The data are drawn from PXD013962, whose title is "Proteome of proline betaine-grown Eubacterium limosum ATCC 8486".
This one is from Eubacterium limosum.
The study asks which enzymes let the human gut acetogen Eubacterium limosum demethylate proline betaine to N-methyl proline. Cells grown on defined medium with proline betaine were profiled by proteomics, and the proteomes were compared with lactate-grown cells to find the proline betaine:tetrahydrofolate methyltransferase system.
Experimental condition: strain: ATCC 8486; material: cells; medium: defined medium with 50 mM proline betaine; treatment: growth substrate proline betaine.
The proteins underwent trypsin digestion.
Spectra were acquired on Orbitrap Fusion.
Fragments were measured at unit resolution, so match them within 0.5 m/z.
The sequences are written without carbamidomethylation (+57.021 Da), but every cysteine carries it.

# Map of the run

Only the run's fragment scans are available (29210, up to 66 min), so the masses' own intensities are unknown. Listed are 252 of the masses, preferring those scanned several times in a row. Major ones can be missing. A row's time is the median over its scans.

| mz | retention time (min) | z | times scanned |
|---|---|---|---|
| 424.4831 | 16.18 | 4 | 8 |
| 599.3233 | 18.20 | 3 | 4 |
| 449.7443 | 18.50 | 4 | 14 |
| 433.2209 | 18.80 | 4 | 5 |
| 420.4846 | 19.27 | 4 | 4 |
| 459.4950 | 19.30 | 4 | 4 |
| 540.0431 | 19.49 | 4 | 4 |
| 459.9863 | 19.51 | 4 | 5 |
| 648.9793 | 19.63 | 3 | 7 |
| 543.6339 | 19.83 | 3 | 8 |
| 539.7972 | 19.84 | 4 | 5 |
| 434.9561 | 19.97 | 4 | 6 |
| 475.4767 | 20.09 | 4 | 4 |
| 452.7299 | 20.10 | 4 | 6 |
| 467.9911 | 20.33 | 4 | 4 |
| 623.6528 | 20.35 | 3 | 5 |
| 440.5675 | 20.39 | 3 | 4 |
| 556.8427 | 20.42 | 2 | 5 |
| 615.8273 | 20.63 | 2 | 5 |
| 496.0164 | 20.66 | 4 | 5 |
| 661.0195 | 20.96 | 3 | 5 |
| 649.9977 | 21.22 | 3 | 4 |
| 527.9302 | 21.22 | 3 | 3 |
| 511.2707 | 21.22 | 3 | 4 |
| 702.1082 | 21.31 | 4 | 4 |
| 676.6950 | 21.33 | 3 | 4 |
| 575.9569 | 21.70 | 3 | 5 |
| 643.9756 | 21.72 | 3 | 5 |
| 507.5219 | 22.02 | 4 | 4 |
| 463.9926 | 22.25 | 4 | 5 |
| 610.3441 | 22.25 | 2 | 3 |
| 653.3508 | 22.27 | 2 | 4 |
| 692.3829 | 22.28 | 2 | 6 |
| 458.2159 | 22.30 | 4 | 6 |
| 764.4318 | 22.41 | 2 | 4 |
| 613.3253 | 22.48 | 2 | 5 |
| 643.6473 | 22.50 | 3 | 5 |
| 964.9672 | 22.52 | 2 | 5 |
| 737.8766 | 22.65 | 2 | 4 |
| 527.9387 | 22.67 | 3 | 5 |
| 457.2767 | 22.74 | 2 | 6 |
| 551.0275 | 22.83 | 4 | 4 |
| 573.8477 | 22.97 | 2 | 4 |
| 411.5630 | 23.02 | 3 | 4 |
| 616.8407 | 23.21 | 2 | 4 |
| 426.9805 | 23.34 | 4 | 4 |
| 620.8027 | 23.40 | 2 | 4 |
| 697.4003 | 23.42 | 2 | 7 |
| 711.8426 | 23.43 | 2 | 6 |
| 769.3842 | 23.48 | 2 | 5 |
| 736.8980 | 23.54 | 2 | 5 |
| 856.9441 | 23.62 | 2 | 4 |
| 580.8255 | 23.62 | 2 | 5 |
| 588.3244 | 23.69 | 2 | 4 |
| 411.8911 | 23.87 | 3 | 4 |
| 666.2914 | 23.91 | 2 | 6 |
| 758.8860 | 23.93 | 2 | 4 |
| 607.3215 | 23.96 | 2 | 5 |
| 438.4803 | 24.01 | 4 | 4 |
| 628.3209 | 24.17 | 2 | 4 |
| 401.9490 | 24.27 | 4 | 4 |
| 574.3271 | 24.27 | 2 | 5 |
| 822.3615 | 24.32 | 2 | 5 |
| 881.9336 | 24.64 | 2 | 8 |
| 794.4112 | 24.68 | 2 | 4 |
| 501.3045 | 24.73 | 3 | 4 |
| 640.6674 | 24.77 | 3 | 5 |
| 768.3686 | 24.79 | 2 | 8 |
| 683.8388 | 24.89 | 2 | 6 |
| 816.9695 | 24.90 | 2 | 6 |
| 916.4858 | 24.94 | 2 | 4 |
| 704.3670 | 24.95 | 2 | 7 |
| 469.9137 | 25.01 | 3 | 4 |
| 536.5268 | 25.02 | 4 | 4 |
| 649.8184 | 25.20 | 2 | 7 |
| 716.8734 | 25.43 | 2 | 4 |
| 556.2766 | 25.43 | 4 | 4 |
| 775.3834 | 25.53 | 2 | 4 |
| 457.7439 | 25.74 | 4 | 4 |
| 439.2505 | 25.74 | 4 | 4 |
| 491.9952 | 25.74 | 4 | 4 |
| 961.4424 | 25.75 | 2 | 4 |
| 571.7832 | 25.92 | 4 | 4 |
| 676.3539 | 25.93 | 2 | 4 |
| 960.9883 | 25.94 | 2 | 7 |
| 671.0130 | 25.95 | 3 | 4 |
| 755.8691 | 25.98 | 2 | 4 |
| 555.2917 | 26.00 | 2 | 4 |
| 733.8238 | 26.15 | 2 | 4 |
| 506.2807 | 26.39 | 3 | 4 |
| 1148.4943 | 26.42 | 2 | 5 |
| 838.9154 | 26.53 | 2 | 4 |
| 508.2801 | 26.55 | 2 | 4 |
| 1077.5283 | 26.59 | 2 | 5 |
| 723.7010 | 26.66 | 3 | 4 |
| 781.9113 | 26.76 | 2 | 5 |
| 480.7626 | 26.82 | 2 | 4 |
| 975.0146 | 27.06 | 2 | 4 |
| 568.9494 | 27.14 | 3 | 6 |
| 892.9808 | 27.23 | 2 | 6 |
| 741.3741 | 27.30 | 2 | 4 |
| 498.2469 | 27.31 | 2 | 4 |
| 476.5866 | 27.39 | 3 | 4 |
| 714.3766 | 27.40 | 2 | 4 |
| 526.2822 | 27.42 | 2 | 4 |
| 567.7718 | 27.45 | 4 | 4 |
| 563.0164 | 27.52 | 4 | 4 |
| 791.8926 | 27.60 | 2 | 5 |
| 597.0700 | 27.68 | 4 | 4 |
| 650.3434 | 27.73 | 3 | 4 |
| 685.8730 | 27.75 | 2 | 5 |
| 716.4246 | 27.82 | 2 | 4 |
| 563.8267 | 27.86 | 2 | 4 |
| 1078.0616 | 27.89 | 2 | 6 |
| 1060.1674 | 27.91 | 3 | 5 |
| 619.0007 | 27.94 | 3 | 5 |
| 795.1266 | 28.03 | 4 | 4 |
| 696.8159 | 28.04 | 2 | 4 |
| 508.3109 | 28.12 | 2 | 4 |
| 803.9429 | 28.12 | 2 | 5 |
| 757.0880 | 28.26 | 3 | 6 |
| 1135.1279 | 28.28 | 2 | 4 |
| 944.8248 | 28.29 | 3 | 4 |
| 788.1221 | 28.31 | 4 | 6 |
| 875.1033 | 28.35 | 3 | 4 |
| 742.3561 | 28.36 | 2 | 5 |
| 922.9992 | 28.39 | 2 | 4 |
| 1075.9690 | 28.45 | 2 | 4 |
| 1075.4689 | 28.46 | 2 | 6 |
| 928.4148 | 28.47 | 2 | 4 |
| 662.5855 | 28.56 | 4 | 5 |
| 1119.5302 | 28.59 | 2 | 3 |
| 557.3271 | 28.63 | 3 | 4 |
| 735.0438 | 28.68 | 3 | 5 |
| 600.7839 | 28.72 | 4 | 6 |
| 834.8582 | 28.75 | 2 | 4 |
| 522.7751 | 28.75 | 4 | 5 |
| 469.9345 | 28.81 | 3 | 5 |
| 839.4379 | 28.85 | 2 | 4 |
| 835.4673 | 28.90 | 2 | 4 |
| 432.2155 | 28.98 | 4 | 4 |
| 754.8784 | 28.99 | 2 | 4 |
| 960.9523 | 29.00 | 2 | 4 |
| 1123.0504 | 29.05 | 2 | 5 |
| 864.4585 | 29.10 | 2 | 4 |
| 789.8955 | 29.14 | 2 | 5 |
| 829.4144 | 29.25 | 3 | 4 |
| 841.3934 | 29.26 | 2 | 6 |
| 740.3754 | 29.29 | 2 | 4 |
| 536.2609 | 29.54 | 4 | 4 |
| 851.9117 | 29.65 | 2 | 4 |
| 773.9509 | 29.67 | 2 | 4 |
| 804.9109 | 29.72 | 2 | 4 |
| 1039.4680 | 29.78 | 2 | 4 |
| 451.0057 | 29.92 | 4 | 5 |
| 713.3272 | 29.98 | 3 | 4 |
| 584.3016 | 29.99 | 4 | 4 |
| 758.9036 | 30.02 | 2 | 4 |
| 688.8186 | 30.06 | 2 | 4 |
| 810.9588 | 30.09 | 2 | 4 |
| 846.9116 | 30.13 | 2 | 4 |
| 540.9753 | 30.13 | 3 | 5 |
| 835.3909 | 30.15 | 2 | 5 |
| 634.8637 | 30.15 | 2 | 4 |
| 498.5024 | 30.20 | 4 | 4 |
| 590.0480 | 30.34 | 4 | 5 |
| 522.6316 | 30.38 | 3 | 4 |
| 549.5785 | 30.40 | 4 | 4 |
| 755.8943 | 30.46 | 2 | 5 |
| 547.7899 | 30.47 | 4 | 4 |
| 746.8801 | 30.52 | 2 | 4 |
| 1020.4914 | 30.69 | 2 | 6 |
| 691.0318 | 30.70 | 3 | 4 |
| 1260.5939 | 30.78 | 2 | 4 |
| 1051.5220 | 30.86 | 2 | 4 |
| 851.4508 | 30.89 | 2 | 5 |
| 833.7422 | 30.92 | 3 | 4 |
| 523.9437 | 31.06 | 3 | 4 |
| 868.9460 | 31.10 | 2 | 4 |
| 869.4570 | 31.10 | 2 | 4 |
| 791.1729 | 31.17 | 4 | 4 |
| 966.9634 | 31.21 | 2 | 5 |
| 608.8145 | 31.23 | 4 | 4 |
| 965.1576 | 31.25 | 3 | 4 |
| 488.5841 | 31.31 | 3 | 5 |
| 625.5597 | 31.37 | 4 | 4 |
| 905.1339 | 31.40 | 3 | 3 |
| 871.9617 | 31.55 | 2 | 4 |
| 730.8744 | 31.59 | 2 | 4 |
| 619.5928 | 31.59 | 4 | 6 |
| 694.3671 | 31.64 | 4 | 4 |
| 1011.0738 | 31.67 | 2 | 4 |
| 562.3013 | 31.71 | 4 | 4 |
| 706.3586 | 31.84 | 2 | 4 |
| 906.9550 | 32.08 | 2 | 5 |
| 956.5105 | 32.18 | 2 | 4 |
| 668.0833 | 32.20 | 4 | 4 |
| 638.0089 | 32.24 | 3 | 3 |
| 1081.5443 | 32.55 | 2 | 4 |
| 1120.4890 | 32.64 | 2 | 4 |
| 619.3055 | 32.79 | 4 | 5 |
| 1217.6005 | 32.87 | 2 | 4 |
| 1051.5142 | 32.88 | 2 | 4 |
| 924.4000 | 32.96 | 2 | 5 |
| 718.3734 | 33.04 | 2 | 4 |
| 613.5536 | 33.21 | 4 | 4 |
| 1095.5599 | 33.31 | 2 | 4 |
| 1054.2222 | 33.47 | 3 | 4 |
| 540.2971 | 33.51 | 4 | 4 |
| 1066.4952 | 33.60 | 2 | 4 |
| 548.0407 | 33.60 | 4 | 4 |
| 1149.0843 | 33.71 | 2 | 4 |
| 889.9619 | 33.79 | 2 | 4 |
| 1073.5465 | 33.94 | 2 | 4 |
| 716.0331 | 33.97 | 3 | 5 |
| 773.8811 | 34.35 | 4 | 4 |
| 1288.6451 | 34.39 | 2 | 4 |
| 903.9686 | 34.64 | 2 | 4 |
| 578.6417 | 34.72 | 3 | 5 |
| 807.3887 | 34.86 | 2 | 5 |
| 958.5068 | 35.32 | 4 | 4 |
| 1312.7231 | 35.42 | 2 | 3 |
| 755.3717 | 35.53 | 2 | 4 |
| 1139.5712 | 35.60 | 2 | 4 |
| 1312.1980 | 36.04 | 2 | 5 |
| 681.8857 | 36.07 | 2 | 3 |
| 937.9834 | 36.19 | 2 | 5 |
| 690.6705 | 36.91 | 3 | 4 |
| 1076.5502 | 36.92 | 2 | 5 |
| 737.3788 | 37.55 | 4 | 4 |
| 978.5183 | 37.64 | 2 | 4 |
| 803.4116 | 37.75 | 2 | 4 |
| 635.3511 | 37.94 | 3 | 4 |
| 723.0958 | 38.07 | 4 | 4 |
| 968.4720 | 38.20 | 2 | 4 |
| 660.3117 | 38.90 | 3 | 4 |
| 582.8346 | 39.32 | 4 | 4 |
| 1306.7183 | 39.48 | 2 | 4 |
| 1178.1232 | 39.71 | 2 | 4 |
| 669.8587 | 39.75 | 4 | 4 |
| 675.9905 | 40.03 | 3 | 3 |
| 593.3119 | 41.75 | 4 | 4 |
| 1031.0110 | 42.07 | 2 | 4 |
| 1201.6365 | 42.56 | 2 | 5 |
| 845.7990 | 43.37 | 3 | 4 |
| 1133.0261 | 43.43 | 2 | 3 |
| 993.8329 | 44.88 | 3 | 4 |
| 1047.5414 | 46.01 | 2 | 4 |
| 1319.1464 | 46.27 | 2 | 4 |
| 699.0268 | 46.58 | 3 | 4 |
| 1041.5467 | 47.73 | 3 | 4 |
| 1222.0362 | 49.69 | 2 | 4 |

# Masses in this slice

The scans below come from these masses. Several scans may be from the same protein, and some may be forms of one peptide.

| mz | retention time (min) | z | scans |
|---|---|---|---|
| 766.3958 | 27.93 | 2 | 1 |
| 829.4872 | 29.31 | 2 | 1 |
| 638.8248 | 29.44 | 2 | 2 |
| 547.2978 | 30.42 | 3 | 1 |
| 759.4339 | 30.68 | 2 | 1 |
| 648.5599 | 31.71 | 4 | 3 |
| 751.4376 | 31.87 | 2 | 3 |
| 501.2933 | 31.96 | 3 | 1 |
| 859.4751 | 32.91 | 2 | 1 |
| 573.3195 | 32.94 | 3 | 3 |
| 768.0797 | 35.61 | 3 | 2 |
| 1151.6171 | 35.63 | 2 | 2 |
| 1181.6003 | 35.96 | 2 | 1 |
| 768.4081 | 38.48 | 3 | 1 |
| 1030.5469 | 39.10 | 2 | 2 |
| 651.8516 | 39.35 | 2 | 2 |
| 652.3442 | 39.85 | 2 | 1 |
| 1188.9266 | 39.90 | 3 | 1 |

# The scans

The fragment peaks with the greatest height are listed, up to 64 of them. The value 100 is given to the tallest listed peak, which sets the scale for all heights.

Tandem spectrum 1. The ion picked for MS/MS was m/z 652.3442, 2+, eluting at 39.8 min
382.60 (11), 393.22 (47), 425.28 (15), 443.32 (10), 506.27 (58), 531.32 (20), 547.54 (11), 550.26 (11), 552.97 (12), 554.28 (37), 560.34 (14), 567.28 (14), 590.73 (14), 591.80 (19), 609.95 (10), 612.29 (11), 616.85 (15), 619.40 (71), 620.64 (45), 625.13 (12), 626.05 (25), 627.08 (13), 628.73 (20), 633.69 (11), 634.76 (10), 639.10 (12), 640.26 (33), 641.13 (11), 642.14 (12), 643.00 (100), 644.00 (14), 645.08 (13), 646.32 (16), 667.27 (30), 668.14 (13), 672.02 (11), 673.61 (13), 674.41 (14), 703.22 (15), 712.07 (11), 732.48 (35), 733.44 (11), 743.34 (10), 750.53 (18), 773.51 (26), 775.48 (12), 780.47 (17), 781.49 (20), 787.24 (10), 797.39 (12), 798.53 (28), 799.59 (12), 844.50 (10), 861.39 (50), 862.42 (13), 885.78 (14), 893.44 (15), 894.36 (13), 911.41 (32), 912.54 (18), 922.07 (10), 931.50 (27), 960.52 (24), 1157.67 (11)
Explained peaks:
y_3 +N(+0.98)MK: 393.22
y_4 +L: 506.27
y_5 +L: 619.40
y_6 +I: 732.48
y_7 +E: 861.39
y_8 +V: 960.52
b_4: 443.32
b_7 +EIL: 798.53
b_8 +L: 911.41
y_7-17: 844.50
b_4-18: 425.28
b_5-18: 554.28
b_6-18: 667.27
b_7-18: 780.47
b_8-18: 893.44
b_10 or y_10-17: 1157.67
precursor-18^2: 643.00
b_6-18 iso1: 668.14
y_6 iso1: 733.44
b_7 iso1: 799.59
y_7 iso1: 862.42
b_8 iso1: 912.54
Candidate sequences:
1) EDVVEILLN(+0.98)MK, probability 0.95
From: DNA-directed RNA polymerase subunit alpha (rpoA, A0A0U2WQZ9)

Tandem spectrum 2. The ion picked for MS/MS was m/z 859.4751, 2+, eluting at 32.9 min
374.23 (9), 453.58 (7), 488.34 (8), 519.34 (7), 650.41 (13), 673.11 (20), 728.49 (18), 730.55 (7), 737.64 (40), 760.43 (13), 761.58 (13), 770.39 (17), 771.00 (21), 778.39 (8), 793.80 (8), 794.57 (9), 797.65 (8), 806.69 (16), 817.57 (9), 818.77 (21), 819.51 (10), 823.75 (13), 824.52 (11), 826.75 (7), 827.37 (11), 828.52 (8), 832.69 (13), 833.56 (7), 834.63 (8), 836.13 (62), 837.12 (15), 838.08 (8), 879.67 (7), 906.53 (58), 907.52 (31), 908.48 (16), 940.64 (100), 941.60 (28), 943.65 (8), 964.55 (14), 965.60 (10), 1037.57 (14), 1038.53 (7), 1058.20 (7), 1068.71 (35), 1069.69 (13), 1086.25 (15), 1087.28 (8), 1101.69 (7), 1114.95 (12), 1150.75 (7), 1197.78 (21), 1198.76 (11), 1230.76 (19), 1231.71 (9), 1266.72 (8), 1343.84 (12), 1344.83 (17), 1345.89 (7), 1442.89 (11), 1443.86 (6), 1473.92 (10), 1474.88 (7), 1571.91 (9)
Explained peaks:
y_4: 488.34
y_6 +IE: 730.55
y_8 +PI: 940.64
y_9 +K: 1068.71
y_10 +E: 1197.78
y_11 +F: 1344.83
y_11^2: 673.11
y_12 +E: 1473.92
y_12^2: 737.64
b_3 +MIE: 374.23
b_5 +FE: 650.41
b_6 +K: 778.39
b_9 +PII: 1101.69
b_10 +E: 1230.76
b_11 +I: 1343.84
b_12 +V: 1442.89
b_13 +E: 1571.91
y_12-18^2: 728.49
b_6-18: 760.43
y_8 iso1: 941.60
y_9 iso1: 1069.69
y_10 iso1: 1198.76
b_10 iso1: 1231.71
y_11 iso1: 1345.89
b_12 iso1: 1443.86
y_12 iso1: 1474.88
Candidate sequences:
1) MIEFEKPIIEIVEK, probability 0.99
From: DNA-directed RNA polymerase subunit alpha (rpoA, A0A0U2WQZ9)

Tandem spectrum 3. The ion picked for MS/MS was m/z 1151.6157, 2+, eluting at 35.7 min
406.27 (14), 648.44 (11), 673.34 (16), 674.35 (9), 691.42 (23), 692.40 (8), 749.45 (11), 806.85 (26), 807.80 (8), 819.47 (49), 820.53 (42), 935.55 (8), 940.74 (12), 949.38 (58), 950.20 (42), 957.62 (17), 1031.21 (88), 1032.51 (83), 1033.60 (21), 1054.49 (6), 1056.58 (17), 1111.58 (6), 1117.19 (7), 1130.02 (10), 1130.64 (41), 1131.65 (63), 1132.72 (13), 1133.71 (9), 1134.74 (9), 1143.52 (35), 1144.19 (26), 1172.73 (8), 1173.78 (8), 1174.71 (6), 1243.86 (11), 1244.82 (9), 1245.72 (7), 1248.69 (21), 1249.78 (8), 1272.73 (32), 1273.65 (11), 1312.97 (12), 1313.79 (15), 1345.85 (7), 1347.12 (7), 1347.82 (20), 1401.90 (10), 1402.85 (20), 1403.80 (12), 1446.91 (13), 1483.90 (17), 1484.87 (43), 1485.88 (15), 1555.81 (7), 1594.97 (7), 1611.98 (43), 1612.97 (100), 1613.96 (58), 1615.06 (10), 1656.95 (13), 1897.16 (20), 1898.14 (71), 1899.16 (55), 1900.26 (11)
Explained peaks:
y_7: 819.47
y_9 +VD: 1033.60
y_10 +P: 1130.64
y_11 +L: 1243.86
y_13 +GT: 1401.90
y_15 +PI: 1611.98
y_15^2: 806.85
y_18 +PGM: 1897.16
y_18^2: 949.38
b_3 +NKY: 406.27
b_6 +PGM: 691.42
b_11: 1172.73
b_14 +PVD: 1483.90
y_15-17: 1594.97
b_6-18: 673.34
precursor-17^2: 1143.52
b_6 iso1: 692.40
y_11 iso1: 1244.82
Candidate sequences:
1) NKYPGMPIGTLPVDSIFSPIR, probability 0.90
From: DNA-directed RNA polymerase subunit alpha (rpoA, A0A0U2WQZ9)

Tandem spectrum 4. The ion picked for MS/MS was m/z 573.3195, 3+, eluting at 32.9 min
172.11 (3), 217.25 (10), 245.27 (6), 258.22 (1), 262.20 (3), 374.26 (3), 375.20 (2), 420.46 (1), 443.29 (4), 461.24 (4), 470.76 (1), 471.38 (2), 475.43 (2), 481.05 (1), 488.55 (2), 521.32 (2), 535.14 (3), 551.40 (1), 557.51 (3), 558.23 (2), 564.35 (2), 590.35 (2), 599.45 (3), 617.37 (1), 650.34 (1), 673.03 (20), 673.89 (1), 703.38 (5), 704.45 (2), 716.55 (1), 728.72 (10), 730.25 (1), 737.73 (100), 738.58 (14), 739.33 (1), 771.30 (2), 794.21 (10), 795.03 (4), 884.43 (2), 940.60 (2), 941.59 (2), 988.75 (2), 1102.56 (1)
The same neutral mass as scan 2, at another charge and at about the same time. Shared peaks include that scan's b_3, y_11^2 and y_12^2.
Explained peaks:
y_9^2: 535.14
y_11^2 +FE: 673.03
y_12^2 +E: 737.73
y_13^2 +I: 794.21
b_2 +MI: 245.27
b_3 +E: 374.26
y_10-18^2: 590.35
y_12-18^2: 728.72
a_2: 217.25
Candidate sequences:
1) MIEFEKPIIEIVEK, probability 0.99
From: DNA-directed RNA polymerase subunit alpha (rpoA, A0A0U2WQZ9)

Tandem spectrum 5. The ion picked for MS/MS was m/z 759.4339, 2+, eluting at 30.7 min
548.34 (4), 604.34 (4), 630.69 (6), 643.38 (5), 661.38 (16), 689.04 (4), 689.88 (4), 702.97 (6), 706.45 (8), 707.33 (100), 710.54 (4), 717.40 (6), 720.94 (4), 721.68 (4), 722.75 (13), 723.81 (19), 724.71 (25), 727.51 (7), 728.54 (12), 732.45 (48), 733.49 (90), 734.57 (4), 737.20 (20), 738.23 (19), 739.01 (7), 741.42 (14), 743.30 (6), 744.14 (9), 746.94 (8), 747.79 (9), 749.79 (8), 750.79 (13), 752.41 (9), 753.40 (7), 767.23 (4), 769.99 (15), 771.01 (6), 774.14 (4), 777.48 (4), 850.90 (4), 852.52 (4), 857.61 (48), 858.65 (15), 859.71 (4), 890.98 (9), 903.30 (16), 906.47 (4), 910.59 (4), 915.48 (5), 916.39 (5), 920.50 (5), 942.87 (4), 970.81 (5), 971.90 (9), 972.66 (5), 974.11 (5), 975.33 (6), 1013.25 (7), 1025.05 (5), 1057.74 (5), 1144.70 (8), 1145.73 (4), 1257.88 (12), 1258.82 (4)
Explained peaks:
y_6: 604.34
y_9 +PGV: 857.61
y_11 +SL: 1057.74
y_12 +S: 1144.70
y_13 +L: 1257.88
b_5: 548.34
b_6 +L: 661.38
b_6-18: 643.38
precursor-18^2: 750.79
y_9 iso1: 858.65
y_12 iso1: 1145.73
y_13 iso1: 1258.82
Candidate sequences:
1) IM(+15.99)LSSLPGVAVTSVK, probability 0.90
From: DNA-directed RNA polymerase subunit alpha (rpoA, A0A0U2WQZ9)

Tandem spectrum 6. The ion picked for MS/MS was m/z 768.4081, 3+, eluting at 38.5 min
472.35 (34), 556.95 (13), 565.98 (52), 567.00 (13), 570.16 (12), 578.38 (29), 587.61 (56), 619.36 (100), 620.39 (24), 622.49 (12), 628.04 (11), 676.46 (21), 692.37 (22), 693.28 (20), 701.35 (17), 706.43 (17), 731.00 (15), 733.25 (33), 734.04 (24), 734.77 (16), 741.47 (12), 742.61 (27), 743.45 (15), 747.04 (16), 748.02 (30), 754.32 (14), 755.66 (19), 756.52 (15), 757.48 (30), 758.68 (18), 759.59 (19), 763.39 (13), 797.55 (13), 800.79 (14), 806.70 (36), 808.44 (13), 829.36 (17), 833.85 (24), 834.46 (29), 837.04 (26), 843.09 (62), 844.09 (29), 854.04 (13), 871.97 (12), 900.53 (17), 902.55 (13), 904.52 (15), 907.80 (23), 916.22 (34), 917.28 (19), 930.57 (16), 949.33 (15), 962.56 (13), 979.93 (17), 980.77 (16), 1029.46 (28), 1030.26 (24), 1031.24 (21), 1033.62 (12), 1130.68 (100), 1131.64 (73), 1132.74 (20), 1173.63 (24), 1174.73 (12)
Relative to scan 3, the neutral mass is about 0.99 Da heavier. Recurring here: scan 3's y_9, y_10, y_15^2 and y_18^2.
Explained peaks:
y_4: 472.35
y_5 +F: 619.36
y_9: 1033.62
y_10 +P: 1130.68
y_10^2: 565.98
y_11^2 +L: 622.49
y_13^2 +GT: 701.35
y_15^2 +PI: 806.70
y_16^2 +M: 871.97
y_17^2 +G: 900.53
y_18^2 +P: 949.33
b_6: 692.37
b_8 +PI: 902.55
b_11 +GTL: 1173.63
b_11^2: 587.61
b_16^2: 843.09
b_17^2 +F: 916.22
y_5 iso1: 620.39
y_10 iso1: 1131.64
b_11 iso1: 1174.73
Candidate sequences:
1) N(+0.98)KYPGMPIGTLPVDSIFSPIR, probability 0.85
From: DNA-directed RNA polymerase subunit alpha (rpoA, A0A0U2WQZ9)

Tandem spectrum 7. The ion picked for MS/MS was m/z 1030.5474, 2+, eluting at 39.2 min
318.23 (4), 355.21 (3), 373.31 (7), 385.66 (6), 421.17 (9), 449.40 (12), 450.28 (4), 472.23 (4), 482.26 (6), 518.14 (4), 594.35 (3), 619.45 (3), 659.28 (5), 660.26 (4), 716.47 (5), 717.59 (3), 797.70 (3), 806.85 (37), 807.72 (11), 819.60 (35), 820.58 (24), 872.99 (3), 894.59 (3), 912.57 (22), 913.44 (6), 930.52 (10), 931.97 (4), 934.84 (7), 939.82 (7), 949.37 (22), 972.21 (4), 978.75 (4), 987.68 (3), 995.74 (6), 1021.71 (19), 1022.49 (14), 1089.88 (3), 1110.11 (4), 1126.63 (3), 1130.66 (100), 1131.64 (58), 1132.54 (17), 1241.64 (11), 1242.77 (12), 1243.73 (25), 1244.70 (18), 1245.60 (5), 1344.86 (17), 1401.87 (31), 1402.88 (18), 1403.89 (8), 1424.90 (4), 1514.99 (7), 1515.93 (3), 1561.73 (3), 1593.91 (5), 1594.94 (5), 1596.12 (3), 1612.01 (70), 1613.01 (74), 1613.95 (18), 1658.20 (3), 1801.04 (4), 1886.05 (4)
Relative to scan 3, this peptide measures about 242.14 Da lighter. Shared peaks include that scan's y_7, y_10, y_11, y_13, y_15, y_15^2 and y_18^2. Shifted by that mass: that scan's b_6 to 449.40 (b_4 here), b_11 to 930.52 (b_9 here), b_14 to 1241.64 (b_12 here).
Explained peaks:
y_4: 472.23
y_5 +F: 619.45
y_7 +SI: 819.60
y_10 +PVD: 1130.66
y_11 +L: 1243.73
y_12 +T: 1344.86
y_13 +G: 1401.87
y_14 +I: 1514.99
y_15 +P: 1612.01
y_15^2: 806.85
y_18^2 +PGM: 949.37
b_3 +YPG: 318.23
b_4 +M: 449.40
b_6 +PI: 659.28
b_7 +G: 716.47
b_9 +TL: 930.52
b_11 +PV: 1126.63
b_12 +D: 1241.64
b_18: 1886.05
y_15-18: 1593.91
b_9-18: 912.57
a_4: 421.17
precursor-18^2: 1021.71
b_4 iso1: 450.28
y_7 iso1: 820.58
b_9-18 iso1: 913.44
y_10 iso1: 1131.64
y_11 iso1: 1244.70
y_13 iso1: 1402.88
y_14 iso1: 1515.93
y_15 iso1: 1613.01
Candidate sequences:
1) YPGMPIGTLPVDSIFSPIR, probability 0.99
From: DNA-directed RNA polymerase subunit alpha (rpoA, A0A0U2WQZ9)

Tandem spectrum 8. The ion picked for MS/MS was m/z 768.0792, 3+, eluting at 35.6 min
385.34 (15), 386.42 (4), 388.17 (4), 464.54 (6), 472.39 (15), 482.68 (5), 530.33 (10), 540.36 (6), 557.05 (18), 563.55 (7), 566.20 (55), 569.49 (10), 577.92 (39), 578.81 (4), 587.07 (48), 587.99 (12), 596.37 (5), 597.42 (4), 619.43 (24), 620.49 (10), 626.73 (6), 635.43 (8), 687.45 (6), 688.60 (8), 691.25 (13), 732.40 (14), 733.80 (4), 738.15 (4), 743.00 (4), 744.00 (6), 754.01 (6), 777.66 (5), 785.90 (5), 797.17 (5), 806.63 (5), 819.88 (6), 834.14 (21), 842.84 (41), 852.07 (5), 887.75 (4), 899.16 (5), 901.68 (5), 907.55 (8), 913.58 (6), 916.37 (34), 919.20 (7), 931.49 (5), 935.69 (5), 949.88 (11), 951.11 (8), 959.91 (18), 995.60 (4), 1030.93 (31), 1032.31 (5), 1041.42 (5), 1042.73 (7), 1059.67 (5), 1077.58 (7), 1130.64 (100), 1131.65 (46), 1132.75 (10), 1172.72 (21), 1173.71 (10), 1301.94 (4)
The same neutral mass as scan 3, in a different charge state and at about the same time. Recurring here: that scan's b_6, b_11, y_10 and y_15^2.
Explained peaks:
y_3 +PIR: 385.34
y_4 +S: 472.39
y_5 +F: 619.43
y_6 +I: 732.40
y_10: 1130.64
y_10^2: 566.20
y_15^2: 806.63
y_19^2: 1030.93
b_6: 691.25
b_8 +PI: 901.68
b_10 +GT: 1059.67
b_10^2: 530.33
b_11 +L: 1172.72
b_11^2: 587.07
b_12^2 +P: 635.43
b_15^2 +VDS: 785.90
b_16^2 +I: 842.84
b_17^2 +F: 916.37
b_18^2 +S: 959.91
y_10-18^2: 557.05
b_3-18: 388.17
b_11-18^2: 577.92
y_3 iso1: 386.42
y_5 iso1: 620.49
y_10 iso1: 1131.65
b_11 iso1: 1173.71
Candidate sequences:
1) NKYPGMPIGTLPVDSIFSPIR, probability 0.99
From: DNA-directed RNA polymerase subunit alpha (rpoA, A0A0U2WQZ9)

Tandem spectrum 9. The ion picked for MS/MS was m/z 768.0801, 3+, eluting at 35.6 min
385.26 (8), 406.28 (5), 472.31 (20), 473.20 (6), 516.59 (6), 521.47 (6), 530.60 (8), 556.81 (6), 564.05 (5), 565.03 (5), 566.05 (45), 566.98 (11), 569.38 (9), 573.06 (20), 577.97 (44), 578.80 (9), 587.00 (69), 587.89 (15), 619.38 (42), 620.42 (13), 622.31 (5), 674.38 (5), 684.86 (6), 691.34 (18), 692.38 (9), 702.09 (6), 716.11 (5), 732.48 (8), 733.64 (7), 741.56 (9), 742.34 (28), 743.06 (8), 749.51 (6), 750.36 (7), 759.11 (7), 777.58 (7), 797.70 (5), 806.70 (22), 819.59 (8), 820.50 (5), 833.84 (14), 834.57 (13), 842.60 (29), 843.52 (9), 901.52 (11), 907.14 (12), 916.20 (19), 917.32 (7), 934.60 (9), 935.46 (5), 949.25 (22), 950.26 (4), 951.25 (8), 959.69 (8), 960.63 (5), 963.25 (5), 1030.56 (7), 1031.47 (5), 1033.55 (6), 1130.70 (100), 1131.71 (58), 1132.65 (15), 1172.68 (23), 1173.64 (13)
Same neutral mass as scan 3, at another charge and at about the same time. Shared peaks include that scan's b_3, b_6, b_11, y_7, y_9, y_10, y_15^2 and y_18^2.
Explained peaks:
y_3 +PIR: 385.26
y_4 +S: 472.31
y_5 +F: 619.38
y_6 +I: 732.48
y_7 +S: 819.59
y_8 +D: 934.60
y_9 +V: 1033.55
y_10 +P: 1130.70
y_10^2: 566.05
y_11^2 +L: 622.31
y_15^2: 806.70
y_18^2 +PGM: 949.25
y_19^2 +Y: 1030.56
b_3 +NKY: 406.28
b_6 +PGM: 691.34
b_8 +PI: 901.52
b_11 +GTL: 1172.68
b_11^2: 587.00
b_13^2 +PV: 684.86
b_14^2 +D: 742.34
b_16^2 +SI: 842.60
b_17^2 +F: 916.20
b_18^2 +S: 959.69
b_6-17: 674.38
b_11-18^2: 577.97
b_17-18^2: 907.14
y_4 iso1: 473.20
y_5 iso1: 620.42
b_6 iso1: 692.38
y_7 iso1: 820.50
y_8 iso1: 935.46
y_10 iso1: 1131.71
b_11 iso1: 1173.64
Candidate sequences:
1) NKYPGMPIGTLPVDSIFSPIR, probability 0.99
From: DNA-directed RNA polymerase subunit alpha (rpoA, A0A0U2WQZ9)

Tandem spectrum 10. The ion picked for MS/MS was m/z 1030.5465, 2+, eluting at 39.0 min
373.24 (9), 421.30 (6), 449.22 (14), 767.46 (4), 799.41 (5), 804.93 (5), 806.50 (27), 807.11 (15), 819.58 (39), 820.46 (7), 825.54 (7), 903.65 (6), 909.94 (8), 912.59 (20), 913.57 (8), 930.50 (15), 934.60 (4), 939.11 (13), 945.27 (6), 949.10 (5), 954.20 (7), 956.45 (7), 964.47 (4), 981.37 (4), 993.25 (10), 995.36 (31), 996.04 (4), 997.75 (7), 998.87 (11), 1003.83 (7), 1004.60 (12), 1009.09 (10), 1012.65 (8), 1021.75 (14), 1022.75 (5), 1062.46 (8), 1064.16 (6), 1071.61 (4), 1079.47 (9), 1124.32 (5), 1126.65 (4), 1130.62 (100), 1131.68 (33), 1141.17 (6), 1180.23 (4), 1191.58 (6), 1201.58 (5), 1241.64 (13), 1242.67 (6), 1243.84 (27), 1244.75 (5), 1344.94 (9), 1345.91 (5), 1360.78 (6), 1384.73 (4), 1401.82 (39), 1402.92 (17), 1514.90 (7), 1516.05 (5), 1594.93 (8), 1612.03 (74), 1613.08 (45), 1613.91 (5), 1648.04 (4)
Same precursor as scan 7 and at about the same time. Shared peaks include that scan's y_10, y_11, y_12, y_13, y_14, y_15, y_15^2 and y_18^2.
Explained peaks:
y_7: 819.58
y_8 +D: 934.60
y_10 +PV: 1130.62
y_11 +L: 1243.84
y_12 +T: 1344.94
y_13 +G: 1401.82
y_14 +I: 1514.90
y_15 +P: 1612.03
y_15^2: 806.50
y_18^2 +PGM: 949.10
b_4: 449.22
b_9: 930.50
b_11 +PV: 1126.65
b_12 +D: 1241.64
y_13-17: 1384.73
y_15-17: 1594.93
b_8-18: 799.41
b_9-18: 912.59
a_4: 421.30
precursor-18^2: 1021.75
y_7 iso1: 820.46
b_9-18 iso1: 913.57
y_10 iso1: 1131.68
b_12 iso1: 1242.67
y_11 iso1: 1244.75
y_12 iso1: 1345.91
y_13 iso1: 1402.92
y_14 iso1: 1516.05
y_15 iso1: 1613.08
Candidate sequences:
1) YPGMPIGTLPVDSIFSPIR, probability 0.99
From: DNA-directed RNA polymerase subunit alpha (rpoA, A0A0U2WQZ9)

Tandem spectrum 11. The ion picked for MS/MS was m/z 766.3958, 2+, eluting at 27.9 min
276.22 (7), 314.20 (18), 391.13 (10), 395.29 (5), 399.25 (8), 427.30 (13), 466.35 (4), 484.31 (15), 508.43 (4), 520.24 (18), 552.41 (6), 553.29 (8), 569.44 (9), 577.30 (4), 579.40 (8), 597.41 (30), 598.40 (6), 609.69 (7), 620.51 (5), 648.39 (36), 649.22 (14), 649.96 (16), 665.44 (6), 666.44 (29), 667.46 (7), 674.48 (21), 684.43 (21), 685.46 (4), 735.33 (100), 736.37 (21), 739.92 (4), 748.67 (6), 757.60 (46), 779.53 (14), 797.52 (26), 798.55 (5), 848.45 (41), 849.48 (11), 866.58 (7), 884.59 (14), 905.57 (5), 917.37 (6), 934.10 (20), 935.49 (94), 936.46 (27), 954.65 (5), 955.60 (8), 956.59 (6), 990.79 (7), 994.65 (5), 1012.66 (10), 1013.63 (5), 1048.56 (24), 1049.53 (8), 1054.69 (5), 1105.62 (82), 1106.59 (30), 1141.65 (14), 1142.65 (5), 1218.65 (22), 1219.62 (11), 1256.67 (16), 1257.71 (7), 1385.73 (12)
Explained peaks:
y_2 +EK: 276.22
y_3 +D: 391.13
y_4 +E: 520.24
y_5 +Q: 648.39
y_6 +S: 735.33
y_7 +L: 848.45
y_8 +S: 935.49
y_9 +L: 1048.56
y_10 +G: 1105.62
y_10^2: 553.29
y_11 +I: 1218.65
y_12^2 +E: 674.48
b_3 +LAE: 314.20
b_4 +I: 427.30
b_5 +G: 484.31
b_6 +L: 597.41
b_7 +S: 684.43
b_8 +L: 797.52
b_9 +S: 884.59
b_10 +Q: 1012.66
b_11 +E: 1141.65
b_12 +D: 1256.67
b_13 +E: 1385.73
y_8-18: 917.37
y_12-18^2: 665.44
b_5-18: 466.35
b_6-18: 579.40
b_7-18: 666.44
b_8-18: 779.53
b_9-18: 866.58
b_10-18: 994.65
a_4: 399.25
a_6: 569.44
precursor-18^2: 757.60
b_6 iso1: 598.40
y_5 iso1: 649.22
b_7-18 iso1: 667.46
b_7 iso1: 685.46
y_6 iso1: 736.37
b_8 iso1: 798.55
y_7 iso1: 849.48
y_8 iso1: 936.46
b_10 iso1: 1013.63
y_9 iso1: 1049.53
y_10 iso1: 1106.59
b_11 iso1: 1142.65
y_11 iso1: 1219.62
b_12 iso1: 1257.71
Candidate sequences:
1) LAEIGLSLSQEDEK, probability 0.99
From: DNA-directed RNA polymerase subunit alpha (rpoA, A0A0U2WQZ9)

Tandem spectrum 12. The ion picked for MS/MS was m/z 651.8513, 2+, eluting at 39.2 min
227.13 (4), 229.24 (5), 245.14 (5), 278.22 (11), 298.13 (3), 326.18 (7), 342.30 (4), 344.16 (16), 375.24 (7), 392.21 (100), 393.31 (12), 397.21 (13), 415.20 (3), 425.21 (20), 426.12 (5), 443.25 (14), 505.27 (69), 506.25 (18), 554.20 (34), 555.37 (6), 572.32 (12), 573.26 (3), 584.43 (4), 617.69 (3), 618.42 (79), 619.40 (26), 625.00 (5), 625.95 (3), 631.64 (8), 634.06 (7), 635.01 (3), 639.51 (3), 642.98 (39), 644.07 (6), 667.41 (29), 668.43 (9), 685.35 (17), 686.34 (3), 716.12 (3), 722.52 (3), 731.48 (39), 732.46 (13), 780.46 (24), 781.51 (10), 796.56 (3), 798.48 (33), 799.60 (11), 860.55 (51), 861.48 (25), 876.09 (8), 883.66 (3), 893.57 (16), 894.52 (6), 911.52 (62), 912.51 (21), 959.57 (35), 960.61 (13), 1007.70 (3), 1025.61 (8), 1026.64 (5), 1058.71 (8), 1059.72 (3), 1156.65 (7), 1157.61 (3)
Against scan 1, the neutral mass is about 0.99 Da lighter. Recurring here: that scan's b_4, b_7 and b_8.
Explained peaks:
y_2 +MK: 278.22
y_3 +N: 392.21
y_4 +L: 505.27
y_5 +L: 618.42
y_6 +I: 731.48
y_7 +E: 860.55
y_8 +V: 959.57
y_9 +V: 1058.71
b_2 +ED: 245.14
b_3 +V: 344.16
b_4 +V: 443.25
b_5 +E: 572.32
b_6 +I: 685.35
b_7 +L: 798.48
b_8 +L: 911.52
b_9 +N: 1025.61
y_3-17: 375.24
b_2-18: 227.13
b_3-18: 326.18
b_4-18: 425.21
b_5-18: 554.20
b_6-18: 667.41
b_7-18: 780.46
b_8-18: 893.57
b_9-18: 1007.70
a_4: 415.20
precursor-18^2: 642.98
y_3 iso1: 393.31
b_4-18 iso1: 426.12
y_4 iso1: 506.25
b_5-18 iso1: 555.37
b_5 iso1: 573.26
y_5 iso1: 619.40
b_6-18 iso1: 668.43
b_6 iso1: 686.34
y_6 iso1: 732.46
b_7-18 iso1: 781.51
b_7 iso1: 799.60
y_7 iso1: 861.48
b_8 iso1: 912.51
y_8 iso1: 960.61
b_9 iso1: 1026.64
y_9 iso1: 1059.72
Candidate sequences:
1) EDVVEILLNMK, probability 0.99
From: DNA-directed RNA polymerase subunit alpha (rpoA, A0A0U2WQZ9)

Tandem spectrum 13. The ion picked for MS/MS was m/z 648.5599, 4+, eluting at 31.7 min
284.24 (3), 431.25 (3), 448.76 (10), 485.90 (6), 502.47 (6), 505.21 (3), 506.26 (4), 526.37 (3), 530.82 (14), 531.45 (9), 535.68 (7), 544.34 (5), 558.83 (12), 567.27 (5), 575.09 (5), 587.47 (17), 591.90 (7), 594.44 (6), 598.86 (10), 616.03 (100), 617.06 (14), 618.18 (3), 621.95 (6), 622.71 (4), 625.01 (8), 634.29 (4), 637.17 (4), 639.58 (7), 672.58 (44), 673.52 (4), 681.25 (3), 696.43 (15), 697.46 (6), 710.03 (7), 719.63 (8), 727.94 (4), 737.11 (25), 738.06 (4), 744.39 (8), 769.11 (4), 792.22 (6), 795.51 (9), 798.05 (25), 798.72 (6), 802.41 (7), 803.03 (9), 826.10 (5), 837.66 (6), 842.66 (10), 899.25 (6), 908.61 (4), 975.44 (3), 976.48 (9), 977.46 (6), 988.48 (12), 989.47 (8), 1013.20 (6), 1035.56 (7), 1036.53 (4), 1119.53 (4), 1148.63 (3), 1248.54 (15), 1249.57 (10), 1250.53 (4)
Explained peaks: no ion series assigned
Candidate sequences: no confident match

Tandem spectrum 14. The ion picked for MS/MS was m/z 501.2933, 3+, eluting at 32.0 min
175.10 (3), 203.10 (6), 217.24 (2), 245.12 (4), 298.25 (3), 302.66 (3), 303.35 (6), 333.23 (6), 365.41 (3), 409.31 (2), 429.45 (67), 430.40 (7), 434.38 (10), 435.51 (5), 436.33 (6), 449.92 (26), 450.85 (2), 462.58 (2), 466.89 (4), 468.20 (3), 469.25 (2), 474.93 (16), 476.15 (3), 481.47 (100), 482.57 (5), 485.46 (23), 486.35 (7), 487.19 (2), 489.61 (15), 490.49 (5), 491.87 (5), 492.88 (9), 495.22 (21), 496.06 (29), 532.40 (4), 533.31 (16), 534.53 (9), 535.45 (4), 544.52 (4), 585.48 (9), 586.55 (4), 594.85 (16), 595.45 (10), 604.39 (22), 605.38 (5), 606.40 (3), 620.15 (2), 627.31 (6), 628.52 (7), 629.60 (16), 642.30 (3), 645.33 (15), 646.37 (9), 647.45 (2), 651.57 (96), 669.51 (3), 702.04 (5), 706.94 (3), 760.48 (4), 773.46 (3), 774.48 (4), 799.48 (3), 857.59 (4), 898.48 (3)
Compared with scan 5, the neutral mass is about 16.00 Da lighter. Shared peaks include that scan's y_6 and y_9. Moved by the same mass: scan 5's b_5 to 532.40, b_6 to 645.33.
Explained peaks:
y_3 +SVK: 333.23
y_4 +T: 434.38
y_5 +V: 533.31
y_6 +A: 604.39
y_8 +GV: 760.48
y_9 +P: 857.59
y_9^2: 429.45
y_13^2: 629.60
b_2 +IM: 245.12
b_5 +LSS: 532.40
b_6 +L: 645.33
b_8 +PG: 799.48
b_9 +V: 898.48
b_9^2: 449.92
b_10^2 +A: 485.46
b_12^2 +VT: 585.48
a_2: 217.24
precursor-18^3: 495.22
y_6 iso1: 605.38
Candidate sequences:
1) IMLSSLPGVAVTSVK, probability 0.99
From: DNA-directed RNA polymerase subunit alpha (rpoA, A0A0U2WQZ9)

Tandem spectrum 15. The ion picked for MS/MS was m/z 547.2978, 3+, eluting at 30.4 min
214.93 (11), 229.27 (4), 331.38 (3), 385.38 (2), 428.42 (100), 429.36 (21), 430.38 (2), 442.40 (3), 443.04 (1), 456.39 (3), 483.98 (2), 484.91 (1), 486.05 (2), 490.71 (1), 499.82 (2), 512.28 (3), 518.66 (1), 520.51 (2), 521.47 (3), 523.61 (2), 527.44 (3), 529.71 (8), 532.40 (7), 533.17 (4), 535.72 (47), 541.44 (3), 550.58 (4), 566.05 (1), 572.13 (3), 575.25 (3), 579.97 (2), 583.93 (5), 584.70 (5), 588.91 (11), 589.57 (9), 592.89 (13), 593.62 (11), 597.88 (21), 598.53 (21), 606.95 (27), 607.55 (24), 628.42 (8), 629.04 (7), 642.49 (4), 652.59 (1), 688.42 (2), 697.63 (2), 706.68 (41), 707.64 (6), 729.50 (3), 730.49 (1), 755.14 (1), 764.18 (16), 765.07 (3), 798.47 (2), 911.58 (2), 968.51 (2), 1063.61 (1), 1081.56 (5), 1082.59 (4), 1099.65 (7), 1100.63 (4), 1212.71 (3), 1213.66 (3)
Explained peaks:
y_3 +GVR: 331.38
y_4 +P: 428.42
y_4^2: 214.93
y_6 +TI: 642.49
y_7 +S: 729.50
y_10^2 +HEF: 572.13
y_11^2 +L: 628.42
y_13^2 +GV: 706.68
y_14^2 +D: 764.18
b_2 +ID: 229.27
b_8: 911.58
b_8^2: 456.39
b_9^2 +S: 499.82
b_10 +T: 1099.65
b_10^2: 550.58
b_11 +I: 1212.71
b_11^2: 606.95
b_10-18: 1081.56
b_11-18^2: 597.88
y_4 iso1: 429.36
y_7 iso1: 730.49
b_10-18 iso1: 1082.59
b_10 iso1: 1100.63
b_11 iso1: 1213.66
Candidate sequences:
1) IDGVLHEFSTIPGVR, probability 0.99
From: DNA-directed RNA polymerase subunit alpha (rpoA, A0A0U2WQZ9)

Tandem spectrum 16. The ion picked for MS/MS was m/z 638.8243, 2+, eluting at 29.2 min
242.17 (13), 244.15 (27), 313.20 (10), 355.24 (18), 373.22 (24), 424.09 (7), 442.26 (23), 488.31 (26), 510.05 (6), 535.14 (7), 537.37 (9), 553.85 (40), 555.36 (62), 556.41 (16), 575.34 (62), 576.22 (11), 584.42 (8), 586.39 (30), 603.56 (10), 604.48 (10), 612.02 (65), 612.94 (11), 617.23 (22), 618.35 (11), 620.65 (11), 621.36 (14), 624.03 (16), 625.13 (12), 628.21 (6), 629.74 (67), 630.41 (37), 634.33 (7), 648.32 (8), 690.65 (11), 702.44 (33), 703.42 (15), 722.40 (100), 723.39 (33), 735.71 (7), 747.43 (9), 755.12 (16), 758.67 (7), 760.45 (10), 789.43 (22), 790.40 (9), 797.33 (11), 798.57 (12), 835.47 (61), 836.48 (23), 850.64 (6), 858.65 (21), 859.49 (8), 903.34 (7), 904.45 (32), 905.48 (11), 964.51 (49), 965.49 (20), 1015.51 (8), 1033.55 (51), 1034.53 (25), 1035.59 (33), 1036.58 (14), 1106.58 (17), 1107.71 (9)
Explained peaks:
y_2 +PK: 244.15
y_3 +E: 373.22
y_4 +D: 488.31
y_5 +S: 575.34
y_6 +F: 722.40
y_7 +I: 835.47
y_8 +E: 964.51
y_9 +A: 1035.59
y_10 +A: 1106.58
y_10^2: 553.85
b_3 +GLA: 242.17
b_4 +A: 313.20
b_5 +E: 442.26
b_6 +I: 555.36
b_7 +F: 702.44
b_8 +S: 789.43
b_9 +D: 904.45
b_10 +E: 1033.55
y_3-18: 355.24
b_6-18: 537.37
b_10-18: 1015.51
precursor-18^2: 629.74
b_6 iso1: 556.41
y_5 iso1: 576.22
b_7 iso1: 703.42
y_6 iso1: 723.39
b_8 iso1: 790.40
y_7 iso1: 836.48
b_9 iso1: 905.48
y_8 iso1: 965.49
b_10 iso1: 1034.53
y_9 iso1: 1036.58
y_10 iso1: 1107.71
Candidate sequences:
1) GLAAEIFSDEPK, probability 0.99
From: DNA-directed RNA polymerase subunit alpha (rpoA, A0A0U2WQZ9)

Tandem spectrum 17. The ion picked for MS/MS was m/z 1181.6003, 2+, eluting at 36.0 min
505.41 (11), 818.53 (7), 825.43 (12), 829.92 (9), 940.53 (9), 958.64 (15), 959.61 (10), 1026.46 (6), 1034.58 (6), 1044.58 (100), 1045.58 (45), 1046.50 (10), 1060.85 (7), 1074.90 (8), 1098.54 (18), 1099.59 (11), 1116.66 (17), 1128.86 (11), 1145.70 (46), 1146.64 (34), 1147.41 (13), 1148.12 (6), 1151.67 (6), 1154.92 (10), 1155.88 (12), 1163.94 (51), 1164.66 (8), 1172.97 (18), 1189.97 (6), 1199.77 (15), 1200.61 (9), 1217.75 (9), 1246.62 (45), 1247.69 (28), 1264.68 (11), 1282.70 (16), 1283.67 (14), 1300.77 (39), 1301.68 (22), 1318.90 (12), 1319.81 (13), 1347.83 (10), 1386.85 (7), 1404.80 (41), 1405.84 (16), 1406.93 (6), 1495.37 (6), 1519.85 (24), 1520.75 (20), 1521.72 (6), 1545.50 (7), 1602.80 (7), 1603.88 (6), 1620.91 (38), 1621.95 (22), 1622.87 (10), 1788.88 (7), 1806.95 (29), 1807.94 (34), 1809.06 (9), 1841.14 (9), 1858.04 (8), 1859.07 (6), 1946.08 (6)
Explained peaks:
y_5: 505.41
y_8 +EAL: 818.53
y_10 +PE: 1044.58
y_11 +T: 1145.70
y_12 +T: 1246.62
y_13 +T: 1347.83
y_14 +G: 1404.80
y_15 +D: 1519.85
y_16 +T: 1620.91
y_17 +W: 1806.95
y_20^2 +LEV: 1074.90
b_8: 958.64
b_10 +GT: 1116.66
b_11 +T: 1217.75
b_17: 1858.04
y_14-18: 1386.85
y_16-18: 1602.80
y_17-18: 1788.88
b_7-18: 825.43
b_8-18: 940.53
b_10-18: 1098.54
b_11-18: 1199.77
b_12-18: 1300.77
precursor-18^2: 1172.97
b_8 iso1: 959.61
y_10 iso1: 1045.58
b_10-18 iso1: 1099.59
y_11 iso1: 1146.64
b_11-18 iso1: 1200.61
y_12 iso1: 1247.69
b_12-18 iso1: 1301.68
y_14 iso1: 1405.84
y_15 iso1: 1520.75
y_16 iso1: 1621.95
y_17 iso1: 1807.94
b_17 iso1: 1859.07
Candidate sequences:
1) LTLEVWTDGTTTPEEALSLSAK, probability 0.99
From: DNA-directed RNA polymerase subunit alpha (rpoA, A0A0U2WQZ9)

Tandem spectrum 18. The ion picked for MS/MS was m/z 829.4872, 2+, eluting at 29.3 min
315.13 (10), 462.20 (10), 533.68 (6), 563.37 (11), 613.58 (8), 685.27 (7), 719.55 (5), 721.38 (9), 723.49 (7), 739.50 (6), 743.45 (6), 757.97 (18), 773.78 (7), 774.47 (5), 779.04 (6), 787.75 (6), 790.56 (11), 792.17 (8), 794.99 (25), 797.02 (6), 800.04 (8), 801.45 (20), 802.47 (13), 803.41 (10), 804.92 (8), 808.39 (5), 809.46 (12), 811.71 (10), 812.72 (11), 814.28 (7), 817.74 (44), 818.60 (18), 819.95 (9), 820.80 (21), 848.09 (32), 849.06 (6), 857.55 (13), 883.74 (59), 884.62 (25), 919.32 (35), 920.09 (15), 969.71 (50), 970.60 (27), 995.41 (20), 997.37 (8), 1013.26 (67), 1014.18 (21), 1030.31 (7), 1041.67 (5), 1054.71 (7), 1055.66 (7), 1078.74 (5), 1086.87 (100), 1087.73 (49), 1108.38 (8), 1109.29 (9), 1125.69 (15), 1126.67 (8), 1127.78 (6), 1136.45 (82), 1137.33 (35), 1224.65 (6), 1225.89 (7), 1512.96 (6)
Relative to scan 14, the neutral mass is about 156.10 Da heavier. Recurring here: scan 14's y_9. Shifted by that mass, divided by the ion's charge: scan 14's b_6 to 801.45 (b_7 here), b_9 to 1054.71 (b_10 here), b_10^2 to 563.37 (b_11^2 here).
Explained peaks:
y_9: 857.55
b_7: 801.45
b_10 +PGV: 1054.71
b_11 +A: 1125.69
b_11^2: 563.37
b_12 +V: 1224.65
y_3-18: 315.13
y_8-17: 743.45
precursor-18^2: 820.80
b_7 iso1: 802.47
Candidate sequences:
1) RIMLSSLPGVAVTSVK, probability 0.90
From: DNA-directed RNA polymerase subunit alpha (rpoA, A0A0U2WQZ9)

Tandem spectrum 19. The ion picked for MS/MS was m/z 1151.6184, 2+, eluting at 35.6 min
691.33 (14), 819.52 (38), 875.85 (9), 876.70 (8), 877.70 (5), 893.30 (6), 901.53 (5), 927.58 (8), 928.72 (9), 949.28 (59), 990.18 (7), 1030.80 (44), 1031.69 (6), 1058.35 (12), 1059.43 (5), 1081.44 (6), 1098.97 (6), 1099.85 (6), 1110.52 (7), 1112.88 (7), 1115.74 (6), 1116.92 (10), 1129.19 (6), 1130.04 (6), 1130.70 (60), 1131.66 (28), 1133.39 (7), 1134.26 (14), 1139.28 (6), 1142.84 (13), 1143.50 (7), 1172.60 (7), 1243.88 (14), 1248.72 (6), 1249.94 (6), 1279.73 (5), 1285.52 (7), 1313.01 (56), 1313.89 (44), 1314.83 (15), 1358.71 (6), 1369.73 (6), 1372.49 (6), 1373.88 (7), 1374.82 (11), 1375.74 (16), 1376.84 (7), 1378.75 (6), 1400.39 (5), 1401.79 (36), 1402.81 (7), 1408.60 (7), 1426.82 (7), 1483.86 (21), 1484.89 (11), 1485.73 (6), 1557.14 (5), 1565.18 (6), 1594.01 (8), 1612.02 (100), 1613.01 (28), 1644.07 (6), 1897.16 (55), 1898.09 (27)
The same neutral mass as scan 9, in a different charge state and at about the same time. The peaks in common include scan 9's b_6, b_8, b_11, y_7, y_10, y_18^2 and y_19^2.
Explained peaks:
y_7: 819.52
y_10 +PVD: 1130.70
y_11 +L: 1243.88
y_13 +GT: 1401.79
y_15 +PI: 1612.02
y_18 +PGM: 1897.16
y_18^2: 949.28
y_19^2 +Y: 1030.80
b_6: 691.33
b_8 +PI: 901.53
b_11 +GTL: 1172.60
b_14 +PVD: 1483.86
y_15-18: 1594.01
precursor-18^2: 1142.84
y_10 iso1: 1131.66
y_13 iso1: 1402.81
b_14 iso1: 1484.89
y_15 iso1: 1613.01
y_18 iso1: 1898.09
Candidate sequences:
1) NKYPGMPIGTLPVDSIFSPIR, probability 0.90
From: DNA-directed RNA polymerase subunit alpha (rpoA, A0A0U2WQZ9)

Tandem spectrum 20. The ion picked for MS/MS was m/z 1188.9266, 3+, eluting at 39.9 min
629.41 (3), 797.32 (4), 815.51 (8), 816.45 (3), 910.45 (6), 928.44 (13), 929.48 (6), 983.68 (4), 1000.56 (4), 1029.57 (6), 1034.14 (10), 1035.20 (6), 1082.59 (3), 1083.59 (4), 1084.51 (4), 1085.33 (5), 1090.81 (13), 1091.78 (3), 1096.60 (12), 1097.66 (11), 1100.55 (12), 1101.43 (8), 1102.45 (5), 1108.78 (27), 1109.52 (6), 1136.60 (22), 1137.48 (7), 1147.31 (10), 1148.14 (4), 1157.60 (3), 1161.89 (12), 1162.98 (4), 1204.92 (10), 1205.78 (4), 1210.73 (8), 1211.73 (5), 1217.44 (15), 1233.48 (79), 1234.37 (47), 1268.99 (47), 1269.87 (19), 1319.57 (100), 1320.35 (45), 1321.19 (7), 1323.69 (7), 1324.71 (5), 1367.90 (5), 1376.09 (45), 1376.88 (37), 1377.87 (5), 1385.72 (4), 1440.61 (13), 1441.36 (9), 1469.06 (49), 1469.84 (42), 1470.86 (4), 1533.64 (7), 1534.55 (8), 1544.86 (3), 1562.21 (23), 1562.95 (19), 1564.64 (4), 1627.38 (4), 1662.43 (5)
Explained peaks:
y_10: 1096.60
y_11 +N: 1210.73
y_12 +L: 1323.69
y_18^2: 983.68
y_19^2 +T: 1034.14
y_20^2 +I: 1090.81
y_21^2 +I: 1147.31
y_22^2 +D: 1204.92
y_23^2 +G: 1233.48
y_24^2 +A: 1268.99
y_25^2 +T: 1319.57
y_26^2 +I: 1376.09
y_27^2 +E: 1440.61
y_28^2 +G: 1469.06
y_29^2 +E: 1533.64
y_30^2 +G: 1562.21
b_6: 629.41
b_8 +GE: 815.51
b_9 +I: 928.44
b_10 +T: 1029.57
b_11 +A: 1100.55
b_12 +G: 1157.60
b_14 +DI: 1385.72
b_20^2: 1000.56
b_8-18: 797.32
b_9-18: 910.45
b_8 iso1: 816.45
b_9 iso1: 929.48
b_11 iso1: 1101.43
y_11 iso1: 1211.73
y_12 iso1: 1324.71
Candidate sequences:
1) IEAEGEGEITAGDIITDADVEILNPDMHIATLAK, probability 0.90
From: DNA-directed RNA polymerase subunit alpha (rpoA, A0A0U2WQZ9)

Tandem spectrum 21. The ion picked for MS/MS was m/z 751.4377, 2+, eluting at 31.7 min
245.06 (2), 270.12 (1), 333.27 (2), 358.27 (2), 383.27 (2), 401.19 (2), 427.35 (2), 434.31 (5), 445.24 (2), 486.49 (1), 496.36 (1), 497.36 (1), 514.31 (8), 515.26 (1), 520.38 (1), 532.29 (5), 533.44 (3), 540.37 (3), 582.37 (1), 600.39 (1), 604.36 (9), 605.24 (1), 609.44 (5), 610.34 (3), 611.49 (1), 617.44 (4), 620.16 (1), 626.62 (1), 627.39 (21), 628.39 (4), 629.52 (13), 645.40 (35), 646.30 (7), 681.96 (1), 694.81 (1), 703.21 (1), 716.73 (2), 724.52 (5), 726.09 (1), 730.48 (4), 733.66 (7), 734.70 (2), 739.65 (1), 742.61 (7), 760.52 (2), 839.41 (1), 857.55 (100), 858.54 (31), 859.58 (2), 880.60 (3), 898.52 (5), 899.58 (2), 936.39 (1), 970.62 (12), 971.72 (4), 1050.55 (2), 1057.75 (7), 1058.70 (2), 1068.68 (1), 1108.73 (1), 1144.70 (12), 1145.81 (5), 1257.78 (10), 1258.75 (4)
The same neutral mass as scan 14, at another charge and at about the same time. Recurring here: that scan's b_5, b_6, b_9, y_3, y_4, y_6, y_9 and y_13^2.
Explained peaks:
y_3 +SVK: 333.27
y_4 +T: 434.31
y_6 +AV: 604.36
y_9 +PGV: 857.55
y_10 +L: 970.62
y_11 +S: 1057.75
y_12 +S: 1144.70
y_13 +L: 1257.78
y_13^2: 629.52
b_2 +IM: 245.06
b_3 +L: 358.27
b_5 +SS: 532.29
b_6 +L: 645.40
b_9 +PGV: 898.52
b_11 +AV: 1068.68
b_5-18: 514.31
b_6-18: 627.39
b_7-18: 724.52
b_9-18: 880.60
a_6: 617.44
b_5-18 iso1: 515.26
y_6 iso1: 605.24
b_6 iso1: 646.30
y_9 iso1: 858.54
b_9 iso1: 899.58
y_10 iso1: 971.72
y_11 iso1: 1058.70
y_12 iso1: 1145.81
y_13 iso1: 1258.75
Candidate sequences:
1) IMLSSLPGVAVTSVK, probability 0.99
From: DNA-directed RNA polymerase subunit alpha (rpoA, A0A0U2WQZ9)

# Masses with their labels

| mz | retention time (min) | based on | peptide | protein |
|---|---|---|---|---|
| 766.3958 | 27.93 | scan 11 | LAEIGLSLSQEDEK | rpoA |
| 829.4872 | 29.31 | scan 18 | RIMLSSLPGVAVTSVK | rpoA |
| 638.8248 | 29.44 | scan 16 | GLAAEIFSDEPK | rpoA |
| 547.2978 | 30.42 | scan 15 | IDGVLHEFSTIPGVR | rpoA |
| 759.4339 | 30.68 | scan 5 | IM(+15.99)LSSLPGVAVTSVK | rpoA |
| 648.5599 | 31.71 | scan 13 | no label | - |
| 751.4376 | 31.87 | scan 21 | IMLSSLPGVAVTSVK | rpoA |
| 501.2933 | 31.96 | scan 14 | IMLSSLPGVAVTSVK | rpoA |
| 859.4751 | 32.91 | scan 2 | MIEFEKPIIEIVEK | rpoA |
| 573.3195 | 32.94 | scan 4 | MIEFEKPIIEIVEK | rpoA |
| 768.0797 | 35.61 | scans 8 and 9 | NKYPGMPIGTLPVDSIFSPIR | rpoA |
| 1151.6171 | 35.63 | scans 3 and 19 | NKYPGMPIGTLPVDSIFSPIR | rpoA |
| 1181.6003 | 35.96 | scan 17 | LTLEVWTDGTTTPEEALSLSAK | rpoA |
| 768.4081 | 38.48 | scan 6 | N(+0.98)KYPGMPIGTLPVDSIFSPIR | rpoA |
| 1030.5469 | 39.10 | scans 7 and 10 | YPGMPIGTLPVDSIFSPIR | rpoA |
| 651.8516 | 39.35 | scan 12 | EDVVEILLNMK | rpoA |
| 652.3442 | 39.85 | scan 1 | EDVVEILLN(+0.98)MK | rpoA |
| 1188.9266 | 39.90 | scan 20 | IEAEGEGEITAGDIITDADVEILNPDMHIATLAK | rpoA |

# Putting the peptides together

- Scans 1, 2, 3, 4, 5, 6, 7, 8, 9, 10, 11, 12, 14, 15, 16, 17, 18, 19, 20 and 21: 11 peptides of DNA-directed RNA polymerase subunit alpha (rpoA, A0A0U2WQZ9). These scans cover residues 1-14, 42-95, 99-132, 154-174, 194-215 and 303-316 of its 319 residues.